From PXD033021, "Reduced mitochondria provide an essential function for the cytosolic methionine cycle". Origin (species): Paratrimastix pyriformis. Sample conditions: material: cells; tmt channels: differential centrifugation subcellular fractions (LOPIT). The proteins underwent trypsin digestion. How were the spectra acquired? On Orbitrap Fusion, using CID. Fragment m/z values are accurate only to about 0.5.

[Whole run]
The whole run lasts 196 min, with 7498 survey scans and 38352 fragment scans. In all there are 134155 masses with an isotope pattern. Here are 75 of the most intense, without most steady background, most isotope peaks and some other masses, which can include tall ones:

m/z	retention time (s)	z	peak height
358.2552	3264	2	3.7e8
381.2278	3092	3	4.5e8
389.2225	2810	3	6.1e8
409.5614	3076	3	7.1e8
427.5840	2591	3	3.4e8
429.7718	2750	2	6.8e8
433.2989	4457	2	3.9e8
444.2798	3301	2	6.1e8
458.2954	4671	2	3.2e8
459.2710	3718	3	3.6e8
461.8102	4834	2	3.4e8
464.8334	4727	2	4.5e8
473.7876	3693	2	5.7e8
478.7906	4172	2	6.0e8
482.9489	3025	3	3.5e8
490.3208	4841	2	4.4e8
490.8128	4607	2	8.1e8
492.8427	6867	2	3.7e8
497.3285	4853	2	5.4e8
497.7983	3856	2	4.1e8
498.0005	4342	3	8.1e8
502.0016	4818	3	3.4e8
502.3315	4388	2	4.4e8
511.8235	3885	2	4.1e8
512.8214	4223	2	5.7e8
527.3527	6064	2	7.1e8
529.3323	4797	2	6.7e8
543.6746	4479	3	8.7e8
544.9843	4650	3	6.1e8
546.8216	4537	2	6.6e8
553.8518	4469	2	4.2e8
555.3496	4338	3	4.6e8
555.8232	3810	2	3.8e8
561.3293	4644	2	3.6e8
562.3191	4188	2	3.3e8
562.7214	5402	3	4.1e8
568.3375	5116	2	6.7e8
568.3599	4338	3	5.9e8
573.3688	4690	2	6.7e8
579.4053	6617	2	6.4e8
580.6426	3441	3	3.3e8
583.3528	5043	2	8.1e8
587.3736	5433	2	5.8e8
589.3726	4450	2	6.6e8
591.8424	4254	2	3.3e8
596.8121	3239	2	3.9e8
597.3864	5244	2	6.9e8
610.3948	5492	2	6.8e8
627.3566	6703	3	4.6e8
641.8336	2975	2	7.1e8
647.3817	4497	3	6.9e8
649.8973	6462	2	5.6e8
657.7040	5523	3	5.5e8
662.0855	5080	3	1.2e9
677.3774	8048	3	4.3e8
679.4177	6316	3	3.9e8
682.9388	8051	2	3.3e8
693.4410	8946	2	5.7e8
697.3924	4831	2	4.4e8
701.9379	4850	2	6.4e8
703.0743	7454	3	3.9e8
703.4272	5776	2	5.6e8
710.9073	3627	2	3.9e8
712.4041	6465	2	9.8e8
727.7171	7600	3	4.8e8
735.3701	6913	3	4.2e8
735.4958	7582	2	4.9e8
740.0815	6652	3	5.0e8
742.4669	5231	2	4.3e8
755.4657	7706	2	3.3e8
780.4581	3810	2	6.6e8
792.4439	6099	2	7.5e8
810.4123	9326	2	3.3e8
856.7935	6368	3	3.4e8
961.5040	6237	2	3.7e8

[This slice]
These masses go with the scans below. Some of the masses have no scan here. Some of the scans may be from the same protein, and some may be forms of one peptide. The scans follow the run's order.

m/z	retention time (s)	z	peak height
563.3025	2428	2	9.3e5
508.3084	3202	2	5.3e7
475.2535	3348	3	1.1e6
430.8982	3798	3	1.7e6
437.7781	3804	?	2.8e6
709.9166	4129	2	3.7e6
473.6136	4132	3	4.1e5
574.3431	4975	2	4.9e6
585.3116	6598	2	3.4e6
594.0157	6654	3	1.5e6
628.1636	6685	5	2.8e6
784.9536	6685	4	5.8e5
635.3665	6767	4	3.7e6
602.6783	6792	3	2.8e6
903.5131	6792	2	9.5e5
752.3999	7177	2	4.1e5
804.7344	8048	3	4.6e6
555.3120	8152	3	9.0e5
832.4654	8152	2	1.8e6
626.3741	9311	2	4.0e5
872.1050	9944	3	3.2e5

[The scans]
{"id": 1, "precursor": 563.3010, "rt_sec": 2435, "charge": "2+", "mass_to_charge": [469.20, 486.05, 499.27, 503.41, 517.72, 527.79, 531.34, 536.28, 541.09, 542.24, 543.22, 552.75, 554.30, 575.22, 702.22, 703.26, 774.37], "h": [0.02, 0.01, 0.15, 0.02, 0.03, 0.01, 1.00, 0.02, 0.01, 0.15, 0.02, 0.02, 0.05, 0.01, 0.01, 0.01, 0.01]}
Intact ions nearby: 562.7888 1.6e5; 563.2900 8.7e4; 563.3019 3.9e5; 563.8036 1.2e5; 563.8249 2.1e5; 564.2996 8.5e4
Potential peptides: {"(tmt)-M(ox)AM(ox)TAAIR": "speculative"}
Protein: fructose-bisphosphate aldolase (FBA, A0SNW9), if the peptide is right
Annotation: 531.34 is y5, 554.30 is p-H2O++

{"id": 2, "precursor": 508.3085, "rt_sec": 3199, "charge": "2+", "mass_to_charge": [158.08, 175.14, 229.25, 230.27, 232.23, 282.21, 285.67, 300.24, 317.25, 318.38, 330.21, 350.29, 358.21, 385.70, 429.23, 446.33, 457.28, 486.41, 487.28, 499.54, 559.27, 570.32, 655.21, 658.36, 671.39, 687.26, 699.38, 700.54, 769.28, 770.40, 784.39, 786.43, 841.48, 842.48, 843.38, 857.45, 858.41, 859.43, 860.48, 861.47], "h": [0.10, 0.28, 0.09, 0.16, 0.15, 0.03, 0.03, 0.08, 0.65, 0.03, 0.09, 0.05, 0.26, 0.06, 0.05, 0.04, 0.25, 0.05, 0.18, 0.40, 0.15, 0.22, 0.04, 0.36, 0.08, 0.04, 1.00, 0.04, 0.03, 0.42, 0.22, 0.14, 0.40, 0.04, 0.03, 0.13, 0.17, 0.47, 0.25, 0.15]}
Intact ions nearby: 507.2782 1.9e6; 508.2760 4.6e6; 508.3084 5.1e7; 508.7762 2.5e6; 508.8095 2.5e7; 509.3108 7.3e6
Potential peptides: {"(tmt)-QVLEAAR": "firm"}
Protein: fructose-bisphosphate aldolase (FBA, A0SNW9)
Annotation: 158.08 is y1-NH3, 175.14 is y1, 300.24 is y3-NH3, 317.25 is y3, 330.21 is a1, 358.21 is b1, 446.33 is y4, 457.28 is b2, 499.54 is p-H2O++, 559.27 is y5, 570.32 is b3, 658.36 is y6, 671.39 is a4, 699.38 is b4, 700.54 is b4 iso1, 770.40 is b5, 841.48 is b6, 842.48 is b6 iso1

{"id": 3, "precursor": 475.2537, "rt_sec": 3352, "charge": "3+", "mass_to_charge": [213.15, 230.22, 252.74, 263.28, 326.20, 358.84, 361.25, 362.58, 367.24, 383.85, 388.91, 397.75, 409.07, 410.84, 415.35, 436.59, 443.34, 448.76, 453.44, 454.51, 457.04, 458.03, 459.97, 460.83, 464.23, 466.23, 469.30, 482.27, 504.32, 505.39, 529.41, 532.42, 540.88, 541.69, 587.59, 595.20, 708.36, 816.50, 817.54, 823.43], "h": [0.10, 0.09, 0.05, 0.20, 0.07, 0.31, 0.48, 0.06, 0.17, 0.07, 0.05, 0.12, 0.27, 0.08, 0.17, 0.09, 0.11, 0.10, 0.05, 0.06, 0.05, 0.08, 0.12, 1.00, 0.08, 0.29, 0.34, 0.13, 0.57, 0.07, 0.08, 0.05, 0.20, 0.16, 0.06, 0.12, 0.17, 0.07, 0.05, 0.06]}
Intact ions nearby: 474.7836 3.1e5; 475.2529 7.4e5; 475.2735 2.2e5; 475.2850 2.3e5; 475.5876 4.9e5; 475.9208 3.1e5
Potential peptides: {"(tmt)-HHPDLIFC(cam)R": "good"}
Protein: Pre-mRNA-splicing factor ini1 (PAPYR_6132, A0ABQ8UFX3)
Annotation: 252.74 is b2++, 358.84 is b4++, 367.24 is b1, 415.35 is b5++, 460.83 is y7++, 464.23 is y3-H2O, 469.30 is p-H2O+++, 482.27 is y3, 504.32 is b2, 505.39 is b2 iso1, 529.41 is y8++, 595.20 is y4, 708.36 is y5, 823.43 is y6

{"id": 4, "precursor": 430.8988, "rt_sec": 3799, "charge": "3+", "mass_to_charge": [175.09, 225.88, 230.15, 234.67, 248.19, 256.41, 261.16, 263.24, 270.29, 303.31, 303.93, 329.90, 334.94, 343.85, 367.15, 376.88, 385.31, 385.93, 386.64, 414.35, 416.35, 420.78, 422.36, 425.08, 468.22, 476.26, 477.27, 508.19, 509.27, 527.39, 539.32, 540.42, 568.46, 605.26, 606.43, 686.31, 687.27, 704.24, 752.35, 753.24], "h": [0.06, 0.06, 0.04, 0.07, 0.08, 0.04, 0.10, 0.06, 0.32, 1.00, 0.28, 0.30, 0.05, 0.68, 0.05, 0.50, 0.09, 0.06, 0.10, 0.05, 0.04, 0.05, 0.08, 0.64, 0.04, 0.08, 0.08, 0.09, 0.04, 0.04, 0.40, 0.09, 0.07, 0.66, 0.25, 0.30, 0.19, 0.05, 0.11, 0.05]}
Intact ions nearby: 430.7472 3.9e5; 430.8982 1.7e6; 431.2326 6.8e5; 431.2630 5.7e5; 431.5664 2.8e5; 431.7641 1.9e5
Potential peptides: {"(tmt)-HTAFPGFER": "firm"}
Protein: Uncharacterized protein (PAPYR_11756, A0ABQ8U372)
Annotation: 175.09 is y1, 234.67 is b2++, 270.29 is b3++, 303.31 is y5++, 343.85 is b4++, 367.15 is b1, 376.88 is y6++, 420.78 is b6++, 425.08 is p-H2O+++, 468.22 is b2, 508.19 is y4, 509.27 is y4 iso1, 539.32 is b3, 540.42 is b3 iso1, 605.26 is y5, 606.43 is y5 iso1, 686.31 is b4, 752.35 is y6, 753.24 is y6 iso1

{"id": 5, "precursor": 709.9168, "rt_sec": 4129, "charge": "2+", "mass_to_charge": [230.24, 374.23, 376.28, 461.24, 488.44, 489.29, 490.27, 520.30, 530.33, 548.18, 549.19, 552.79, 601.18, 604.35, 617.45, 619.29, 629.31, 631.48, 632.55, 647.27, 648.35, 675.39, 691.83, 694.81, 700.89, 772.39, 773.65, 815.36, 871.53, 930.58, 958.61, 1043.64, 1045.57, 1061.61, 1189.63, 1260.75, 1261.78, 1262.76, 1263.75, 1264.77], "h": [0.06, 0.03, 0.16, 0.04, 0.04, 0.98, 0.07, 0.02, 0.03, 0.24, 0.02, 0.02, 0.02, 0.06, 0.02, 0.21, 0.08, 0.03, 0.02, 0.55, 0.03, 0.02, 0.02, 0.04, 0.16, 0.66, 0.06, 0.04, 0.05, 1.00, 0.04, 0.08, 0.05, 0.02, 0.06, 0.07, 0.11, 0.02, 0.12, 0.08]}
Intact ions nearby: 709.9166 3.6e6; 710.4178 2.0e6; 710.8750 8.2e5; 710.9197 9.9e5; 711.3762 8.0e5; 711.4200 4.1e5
Potential peptides: {"(tmt)-GSSSVPADIK(tmt)": "firm"}
Protein: fructose-bisphosphate aldolase (FBA, A0SNW9)
Annotation: 374.23 is b2, 376.28 is y1, 461.24 is b3, 489.29 is y2, 490.27 is y2 iso1, 520.30 is a4, 530.33 is b4-H2O, 548.18 is b4, 549.19 is b4 iso1, 604.35 is y3, 619.29 is a5, 629.31 is b5-H2O, 647.27 is b5, 648.35 is b5 iso1, 675.39 is y4, 700.89 is p-H2O++, 772.39 is y5, 815.36 is b7, 871.53 is y6, 930.58 is b8, 958.61 is y7, 1043.64 is b9, 1045.57 is y8

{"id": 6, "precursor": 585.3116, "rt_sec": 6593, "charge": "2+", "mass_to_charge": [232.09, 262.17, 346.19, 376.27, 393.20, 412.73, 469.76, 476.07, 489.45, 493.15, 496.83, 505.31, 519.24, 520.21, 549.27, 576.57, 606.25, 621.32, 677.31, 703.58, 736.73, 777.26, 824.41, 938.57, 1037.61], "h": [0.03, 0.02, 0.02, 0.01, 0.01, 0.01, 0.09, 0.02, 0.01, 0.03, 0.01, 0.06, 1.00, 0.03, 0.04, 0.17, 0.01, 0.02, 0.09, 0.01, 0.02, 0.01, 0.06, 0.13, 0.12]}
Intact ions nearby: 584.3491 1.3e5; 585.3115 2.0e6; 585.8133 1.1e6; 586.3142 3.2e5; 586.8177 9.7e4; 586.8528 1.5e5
Potential peptides: {"(tmt)-YGVGAFNVN": "firm"}
Protein: fructose-bisphosphate aldolase (FBA, A0SNW9)
Annotation: 232.09 is y2, 346.19 is y3, 393.20 is b1, 476.07 is y4-NH3, 493.15 is y4, 549.27 is b3, 576.57 is p-H2O++, 606.25 is b4, 621.32 is y6, 677.31 is b5, 824.41 is b6, 938.57 is b7, 1037.61 is b8

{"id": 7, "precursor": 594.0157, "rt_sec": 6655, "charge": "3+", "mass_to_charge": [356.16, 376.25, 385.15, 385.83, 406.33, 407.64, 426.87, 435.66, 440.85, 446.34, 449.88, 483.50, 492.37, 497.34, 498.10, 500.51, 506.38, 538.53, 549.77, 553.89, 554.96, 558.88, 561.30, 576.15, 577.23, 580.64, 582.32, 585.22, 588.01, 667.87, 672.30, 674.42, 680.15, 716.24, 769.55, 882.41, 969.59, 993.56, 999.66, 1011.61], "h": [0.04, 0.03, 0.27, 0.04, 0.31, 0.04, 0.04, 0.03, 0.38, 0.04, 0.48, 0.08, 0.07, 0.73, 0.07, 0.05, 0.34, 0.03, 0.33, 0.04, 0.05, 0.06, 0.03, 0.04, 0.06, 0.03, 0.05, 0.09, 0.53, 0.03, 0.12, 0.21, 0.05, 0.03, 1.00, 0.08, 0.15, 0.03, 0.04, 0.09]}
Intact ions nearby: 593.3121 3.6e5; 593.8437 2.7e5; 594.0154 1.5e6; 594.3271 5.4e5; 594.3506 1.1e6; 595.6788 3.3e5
Potential peptides: {"(tmt)-LFALHSLPPEALSR": "firm"}
Protein: Uncharacterized protein (PAPYR_8664, A0ABQ8UA89)
Annotation: 385.15 is y7++, 406.33 is b5++, 446.34 is y4, 449.88 is b6++, 497.34 is b7-H2O++, 506.38 is b7++, 553.89 is y10++, 554.96 is b8++, 561.30 is b3, 588.01 is p-H2O+++, 667.87 is b10++, 672.30 is y6, 674.42 is b4, 769.55 is y7, 882.41 is y8, 969.59 is y9, 993.56 is b7-H2O, 1011.61 is b7

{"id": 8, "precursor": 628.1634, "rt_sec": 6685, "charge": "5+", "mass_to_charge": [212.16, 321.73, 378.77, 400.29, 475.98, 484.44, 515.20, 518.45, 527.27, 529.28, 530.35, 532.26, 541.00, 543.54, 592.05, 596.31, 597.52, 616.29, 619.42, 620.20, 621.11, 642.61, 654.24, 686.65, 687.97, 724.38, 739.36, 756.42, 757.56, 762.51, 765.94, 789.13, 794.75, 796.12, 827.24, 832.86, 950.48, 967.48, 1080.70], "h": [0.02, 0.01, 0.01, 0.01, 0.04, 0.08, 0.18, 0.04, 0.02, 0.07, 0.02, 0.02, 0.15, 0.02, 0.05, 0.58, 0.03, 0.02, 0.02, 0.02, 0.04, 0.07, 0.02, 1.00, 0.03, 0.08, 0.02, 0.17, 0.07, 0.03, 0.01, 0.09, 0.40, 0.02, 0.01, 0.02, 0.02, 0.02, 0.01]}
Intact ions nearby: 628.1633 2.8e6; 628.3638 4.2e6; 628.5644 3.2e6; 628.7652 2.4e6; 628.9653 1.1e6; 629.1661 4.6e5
Potential peptides: {"(tmt)-AVELNPNIPVVLHLDHGDK(tmt)IETVR": "good"}
Protein: fructose-bisphosphate aldolase (FBA, A0SNW9)
Annotation: 400.29 is b2, 529.28 is b3, 530.35 is b3 iso1, 541.00 is b8++, 621.11 is y14+++, 654.24 is y15+++, 686.65 is y16+++, 724.38 is y17+++, 739.36 is b5-NH3, 756.42 is b5, 757.56 is b5 iso1, 794.75 is y19+++, 967.48 is b7

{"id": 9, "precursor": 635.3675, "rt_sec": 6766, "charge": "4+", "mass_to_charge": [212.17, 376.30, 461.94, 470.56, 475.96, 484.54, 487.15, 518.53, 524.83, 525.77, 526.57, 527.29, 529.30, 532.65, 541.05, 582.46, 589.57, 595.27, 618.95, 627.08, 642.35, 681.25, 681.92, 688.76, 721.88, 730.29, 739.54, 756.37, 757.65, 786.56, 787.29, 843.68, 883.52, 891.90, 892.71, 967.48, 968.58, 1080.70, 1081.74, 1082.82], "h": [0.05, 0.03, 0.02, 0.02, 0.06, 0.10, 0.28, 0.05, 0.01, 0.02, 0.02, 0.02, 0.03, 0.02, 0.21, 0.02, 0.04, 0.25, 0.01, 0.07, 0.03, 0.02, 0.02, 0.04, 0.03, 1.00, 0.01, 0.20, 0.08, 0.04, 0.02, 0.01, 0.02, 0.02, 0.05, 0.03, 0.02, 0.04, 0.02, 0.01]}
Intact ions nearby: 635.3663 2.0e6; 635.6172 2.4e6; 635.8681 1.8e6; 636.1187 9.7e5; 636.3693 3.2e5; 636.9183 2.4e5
Against scan 8, this peptide measures about 598.34 Da lighter. Recurring here: scan 8's b3, b5, b7 and b8++. Moved by the same mass, divided by the ion's charge: that scan's y16+++ to 487.15 (y11+++ here), y19+++ to 595.27 (y14+++ here).
Potential peptides: {"(tmt)-AVELNPNIPVVLHLDHGDK(tmt)": "firm"}
Protein: fructose-bisphosphate aldolase (FBA, A0SNW9)
Annotation: 376.30 is y1, 484.54 is b7++, 487.15 is y11+++, 529.30 is b3, 541.05 is b8++, 582.46 is y8++, 595.27 is y14+++, 642.35 is b4, 730.29 is y11++, 756.37 is b5, 786.56 is y12++, 891.90 is y14++, 967.48 is b7, 968.58 is b7 iso1, 1080.70 is b8, 1081.74 is b8 iso1

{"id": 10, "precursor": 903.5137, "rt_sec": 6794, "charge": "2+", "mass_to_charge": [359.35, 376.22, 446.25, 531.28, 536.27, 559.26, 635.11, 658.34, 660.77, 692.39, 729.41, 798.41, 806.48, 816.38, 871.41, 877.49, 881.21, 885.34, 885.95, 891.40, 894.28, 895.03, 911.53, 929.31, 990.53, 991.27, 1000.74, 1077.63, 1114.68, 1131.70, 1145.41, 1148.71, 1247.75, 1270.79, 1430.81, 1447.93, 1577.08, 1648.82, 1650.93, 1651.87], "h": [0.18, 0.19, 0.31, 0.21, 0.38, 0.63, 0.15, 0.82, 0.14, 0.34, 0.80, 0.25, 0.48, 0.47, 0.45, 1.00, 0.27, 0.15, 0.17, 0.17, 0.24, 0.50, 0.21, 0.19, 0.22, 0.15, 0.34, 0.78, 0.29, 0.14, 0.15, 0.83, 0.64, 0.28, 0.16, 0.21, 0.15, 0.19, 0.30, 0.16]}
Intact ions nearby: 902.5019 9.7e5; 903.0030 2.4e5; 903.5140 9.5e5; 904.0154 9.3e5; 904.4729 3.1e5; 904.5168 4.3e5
Potential peptides: {"(tmt)-ESIVASIANGVC(cam)K(tmt)": "firm"}
Protein: fructose-bisphosphate aldolase (FBA, A0SNW9)
Annotation: 359.35 is b1 or y1-NH3, 376.22 is y1, 446.25 is b2, 531.28 is a3, 536.27 is y2, 559.26 is b3, 658.34 is b4, 692.39 is y4, 729.41 is b5, 798.41 is b6-H2O, 806.48 is y5, 816.38 is b6, 877.49 is y6, 894.28 is p-H2O++, 911.53 is b7-H2O, 990.53 is y7, 1000.74 is b8, 1077.63 is y8, 1114.68 is b9, 1131.70 is y9-NH3, 1148.71 is y9, 1247.75 is y10, 1270.79 is b11, 1430.81 is b12, 1447.93 is y12

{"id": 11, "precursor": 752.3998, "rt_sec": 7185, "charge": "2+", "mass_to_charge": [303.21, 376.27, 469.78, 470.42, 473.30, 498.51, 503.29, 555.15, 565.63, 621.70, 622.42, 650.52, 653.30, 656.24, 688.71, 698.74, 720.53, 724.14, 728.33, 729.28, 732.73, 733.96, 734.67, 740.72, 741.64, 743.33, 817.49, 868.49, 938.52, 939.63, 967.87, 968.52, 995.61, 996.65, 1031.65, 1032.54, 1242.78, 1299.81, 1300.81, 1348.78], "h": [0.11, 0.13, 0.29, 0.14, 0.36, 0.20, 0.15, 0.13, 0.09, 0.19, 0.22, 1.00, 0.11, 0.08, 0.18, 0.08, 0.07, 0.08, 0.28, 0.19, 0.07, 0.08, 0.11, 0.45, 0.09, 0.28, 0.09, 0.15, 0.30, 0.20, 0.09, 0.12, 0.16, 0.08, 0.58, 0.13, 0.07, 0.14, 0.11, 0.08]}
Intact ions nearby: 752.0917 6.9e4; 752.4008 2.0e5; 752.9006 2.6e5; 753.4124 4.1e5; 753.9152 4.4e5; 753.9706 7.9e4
Potential peptides: {"(tmt)-SWWQVDLGAGR": "good"}
Protein: E3 ubiquitin-protein ligase HECTD1 (PAPYR_4480, A0ABQ8URS7)
Annotation: 303.21 is y3, 473.30 is y5, 503.29 is b2, 743.33 is p-H2O++, 817.49 is b4, 1031.65 is b6, 1032.54 is b6 iso1

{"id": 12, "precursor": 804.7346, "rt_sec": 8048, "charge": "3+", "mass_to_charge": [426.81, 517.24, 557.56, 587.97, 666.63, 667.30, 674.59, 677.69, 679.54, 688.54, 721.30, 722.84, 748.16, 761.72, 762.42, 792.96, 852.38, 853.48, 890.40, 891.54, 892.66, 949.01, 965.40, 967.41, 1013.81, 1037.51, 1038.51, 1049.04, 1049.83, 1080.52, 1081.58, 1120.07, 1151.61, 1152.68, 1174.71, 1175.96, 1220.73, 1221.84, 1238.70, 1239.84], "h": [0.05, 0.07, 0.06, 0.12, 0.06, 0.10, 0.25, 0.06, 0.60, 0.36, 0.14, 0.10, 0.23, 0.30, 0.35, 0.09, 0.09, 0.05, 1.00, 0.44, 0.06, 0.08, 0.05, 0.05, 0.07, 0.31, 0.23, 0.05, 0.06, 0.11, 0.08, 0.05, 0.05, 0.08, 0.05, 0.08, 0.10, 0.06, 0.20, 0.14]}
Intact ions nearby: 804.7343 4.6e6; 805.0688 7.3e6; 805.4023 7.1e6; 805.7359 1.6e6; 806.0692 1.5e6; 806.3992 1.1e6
Potential peptides: {"(tmt)-GFTSVMIDASHFPFEENVR": "firm"}
Protein: fructose-bisphosphate aldolase (FBA, A0SNW9)
Annotation: 426.81 is b6++, 587.97 is y9++, 667.30 is y11++, 679.54 is b11-H2O++, 688.54 is b11++, 721.30 is b5, 761.72 is b12++, 852.38 is b6, 853.48 is b6 iso1, 890.40 is y7, 891.54 is y7 iso1, 965.40 is b7, 1037.51 is y8, 1038.51 is y8 iso1, 1080.52 is b8, 1081.58 is b8 iso1, 1151.61 is b9, 1174.71 is y9, 1238.70 is b10, 1239.84 is b10 iso1

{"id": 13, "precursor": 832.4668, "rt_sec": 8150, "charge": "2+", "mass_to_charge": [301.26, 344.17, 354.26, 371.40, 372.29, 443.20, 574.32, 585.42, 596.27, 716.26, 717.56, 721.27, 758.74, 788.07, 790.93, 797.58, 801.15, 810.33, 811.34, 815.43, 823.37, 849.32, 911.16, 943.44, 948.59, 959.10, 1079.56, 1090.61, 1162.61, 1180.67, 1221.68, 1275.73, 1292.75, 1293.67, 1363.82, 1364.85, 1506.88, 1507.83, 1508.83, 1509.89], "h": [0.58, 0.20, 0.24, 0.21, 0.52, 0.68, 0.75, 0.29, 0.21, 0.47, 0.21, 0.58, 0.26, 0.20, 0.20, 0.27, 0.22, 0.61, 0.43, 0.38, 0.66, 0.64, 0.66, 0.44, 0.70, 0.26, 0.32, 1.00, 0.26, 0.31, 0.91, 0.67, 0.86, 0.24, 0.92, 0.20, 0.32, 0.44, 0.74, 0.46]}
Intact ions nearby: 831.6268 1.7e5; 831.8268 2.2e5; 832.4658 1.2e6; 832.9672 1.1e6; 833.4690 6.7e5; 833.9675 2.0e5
Potential peptides: {"(tmt)-AAAMFQVMTLPVR": "firm"}
Protein: Uncharacterized protein (PAPYR_8664, A0ABQ8UA89)
Annotation: 301.26 is b1, 344.17 is a2, 354.26 is b2-H2O or y3-NH3, 371.40 is y3, 372.29 is b2, 443.20 is b3, 574.32 is b4, 585.42 is y5, 716.26 is y6, 721.27 is b5, 797.58 is y7-H2O, 815.43 is y7, 823.37 is p-H2O++, 849.32 is b6, 943.44 is y8, 948.59 is b7, 1079.56 is b8, 1090.61 is y9, 1162.61 is b9-H2O, 1180.67 is b9, 1221.68 is y10, 1275.73 is b10-H2O or y11-NH3, 1292.75 is y11, 1363.82 is y12, 1364.85 is y12 iso1

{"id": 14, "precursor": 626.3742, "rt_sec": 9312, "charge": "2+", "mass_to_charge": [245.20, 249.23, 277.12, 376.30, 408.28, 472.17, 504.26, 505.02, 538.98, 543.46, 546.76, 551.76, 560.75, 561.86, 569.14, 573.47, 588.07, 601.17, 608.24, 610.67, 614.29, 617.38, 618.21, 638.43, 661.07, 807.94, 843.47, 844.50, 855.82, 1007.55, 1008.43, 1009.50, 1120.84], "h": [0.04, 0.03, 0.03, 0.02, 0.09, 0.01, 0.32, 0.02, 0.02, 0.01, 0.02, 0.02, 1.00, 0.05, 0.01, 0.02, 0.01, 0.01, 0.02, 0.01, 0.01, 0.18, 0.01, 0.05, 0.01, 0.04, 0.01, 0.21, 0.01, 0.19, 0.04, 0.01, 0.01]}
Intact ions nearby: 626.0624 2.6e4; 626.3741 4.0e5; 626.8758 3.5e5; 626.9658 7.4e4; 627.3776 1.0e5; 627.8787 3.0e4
Potential peptides: {"(tmt)-IETTGIYLL": "firm"}
Protein: Uncharacterized protein (PAPYR_8664, A0ABQ8UA89)
Annotation: 245.20 is y2, 408.28 is y3, 617.38 is p-H2O++, 844.50 is b6, 1007.55 is b7, 1008.43 is b7 iso1

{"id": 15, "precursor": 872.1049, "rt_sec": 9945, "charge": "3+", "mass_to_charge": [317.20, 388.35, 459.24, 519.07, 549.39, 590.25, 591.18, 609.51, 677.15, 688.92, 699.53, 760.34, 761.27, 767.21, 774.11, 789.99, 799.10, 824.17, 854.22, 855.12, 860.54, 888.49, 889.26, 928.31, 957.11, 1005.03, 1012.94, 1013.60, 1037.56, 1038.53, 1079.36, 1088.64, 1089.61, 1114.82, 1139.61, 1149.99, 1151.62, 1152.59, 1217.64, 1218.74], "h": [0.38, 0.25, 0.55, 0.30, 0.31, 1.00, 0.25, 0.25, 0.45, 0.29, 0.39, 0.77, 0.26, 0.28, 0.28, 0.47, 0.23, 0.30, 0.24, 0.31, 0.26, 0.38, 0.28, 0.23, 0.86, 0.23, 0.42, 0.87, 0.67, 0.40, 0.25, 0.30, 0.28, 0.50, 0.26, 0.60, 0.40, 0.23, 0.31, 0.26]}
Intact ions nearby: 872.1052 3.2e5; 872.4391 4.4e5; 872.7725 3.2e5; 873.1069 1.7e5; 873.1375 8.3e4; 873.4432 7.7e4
Potential peptides: {"(tmt)-YGVGAFNVN(deam)NMESLQGIMAAAAR": "tentative", "(tmt)-YGVGAFN(deam)VNNMESLQGIMAAAAR": "speculative", "(tmt)-YGVGAFNVNN(deam)MESLQGIMAAAAR": "speculative"}
The doubt is over which residue is modified.
Protein: fructose-bisphosphate aldolase (FBA, A0SNW9)
Annotation under the best match: 317.20 is y3, 388.35 is y4, 459.24 is y5, 549.39 is b3, 590.25 is y6, 591.18 is y6 iso1, 609.51 is y12++, 699.53 is b11++, 760.34 is y8, 761.27 is y8 iso1, 855.12 is b14-H2O++, 888.49 is y9, 928.31 is b15++, 1005.03 is y19++, 1012.94 is b17++, 1037.56 is b8, 1038.53 is b8 iso1, 1088.64 is y11, 1149.99 is b20++, 1217.64 is y12, 1218.74 is y12 iso1

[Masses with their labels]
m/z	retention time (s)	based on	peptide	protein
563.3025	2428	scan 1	(tmt)-M(ox)AM(ox)TAAIR (only a guess)	FBA, if the peptide is right
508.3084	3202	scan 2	(tmt)-QVLEAAR	FBA
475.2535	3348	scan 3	(tmt)-HHPDLIFC(cam)R	Pre-mRNA-splicing factor ini1 (A0ABQ8UFX3)
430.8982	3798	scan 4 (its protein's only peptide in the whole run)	(tmt)-HTAFPGFER	Uncharacterized protein (A0ABQ8U372) (rests on one peptide)
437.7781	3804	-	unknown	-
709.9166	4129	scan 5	(tmt)-GSSSVPADIK(tmt)	FBA
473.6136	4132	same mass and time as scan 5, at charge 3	(tmt)-GSSSVPADIK(tmt)	FBA
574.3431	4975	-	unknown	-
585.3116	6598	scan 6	(tmt)-YGVGAFNVN	FBA
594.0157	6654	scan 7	(tmt)-LFALHSLPPEALSR	Uncharacterized protein (A0ABQ8UA89)
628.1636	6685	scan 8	(tmt)-AVELNPNIPVVLHLDHGDK(tmt)IETVR	FBA
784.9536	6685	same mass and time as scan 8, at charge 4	(tmt)-AVELNPNIPVVLHLDHGDK(tmt)IETVR	FBA
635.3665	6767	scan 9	(tmt)-AVELNPNIPVVLHLDHGDK(tmt)	FBA
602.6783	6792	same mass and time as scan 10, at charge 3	(tmt)-ESIVASIANGVC(cam)K(tmt)	FBA
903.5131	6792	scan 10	(tmt)-ESIVASIANGVC(cam)K(tmt)	FBA
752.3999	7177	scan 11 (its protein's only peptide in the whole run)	(tmt)-SWWQVDLGAGR	E3 ubiquitin-protein ligase HECTD1 (A0ABQ8URS7) (rests on one peptide)
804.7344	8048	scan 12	(tmt)-GFTSVMIDASHFPFEENVR	FBA
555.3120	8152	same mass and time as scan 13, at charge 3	(tmt)-AAAMFQVMTLPVR	Uncharacterized protein (A0ABQ8UA89)
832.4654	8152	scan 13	(tmt)-AAAMFQVMTLPVR	Uncharacterized protein (A0ABQ8UA89)
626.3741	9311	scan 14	(tmt)-IETTGIYLL	Uncharacterized protein (A0ABQ8UA89)
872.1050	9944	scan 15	(tmt)-YGVGAFNVN(deam)NMESLQGIMAAAAR (site uncertain)	FBA

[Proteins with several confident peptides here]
- Scans 2, 5, 6, 8, 9, 10, 12 and 15: 8 peptides of fructose-bisphosphate aldolase (FBA, A0SNW9). These scans cover residues 8-14, 18-40, 69-92, 98-116, 209-218 and 237-249 of its 323 residues. Scan 1 may belong here too.
- Scans 7, 13 and 14: 3 peptides of Uncharacterized protein (PAPYR_8664, A0ABQ8UA89). These scans cover residues 271-283, 293-306 and 325-333 of its 456 residues.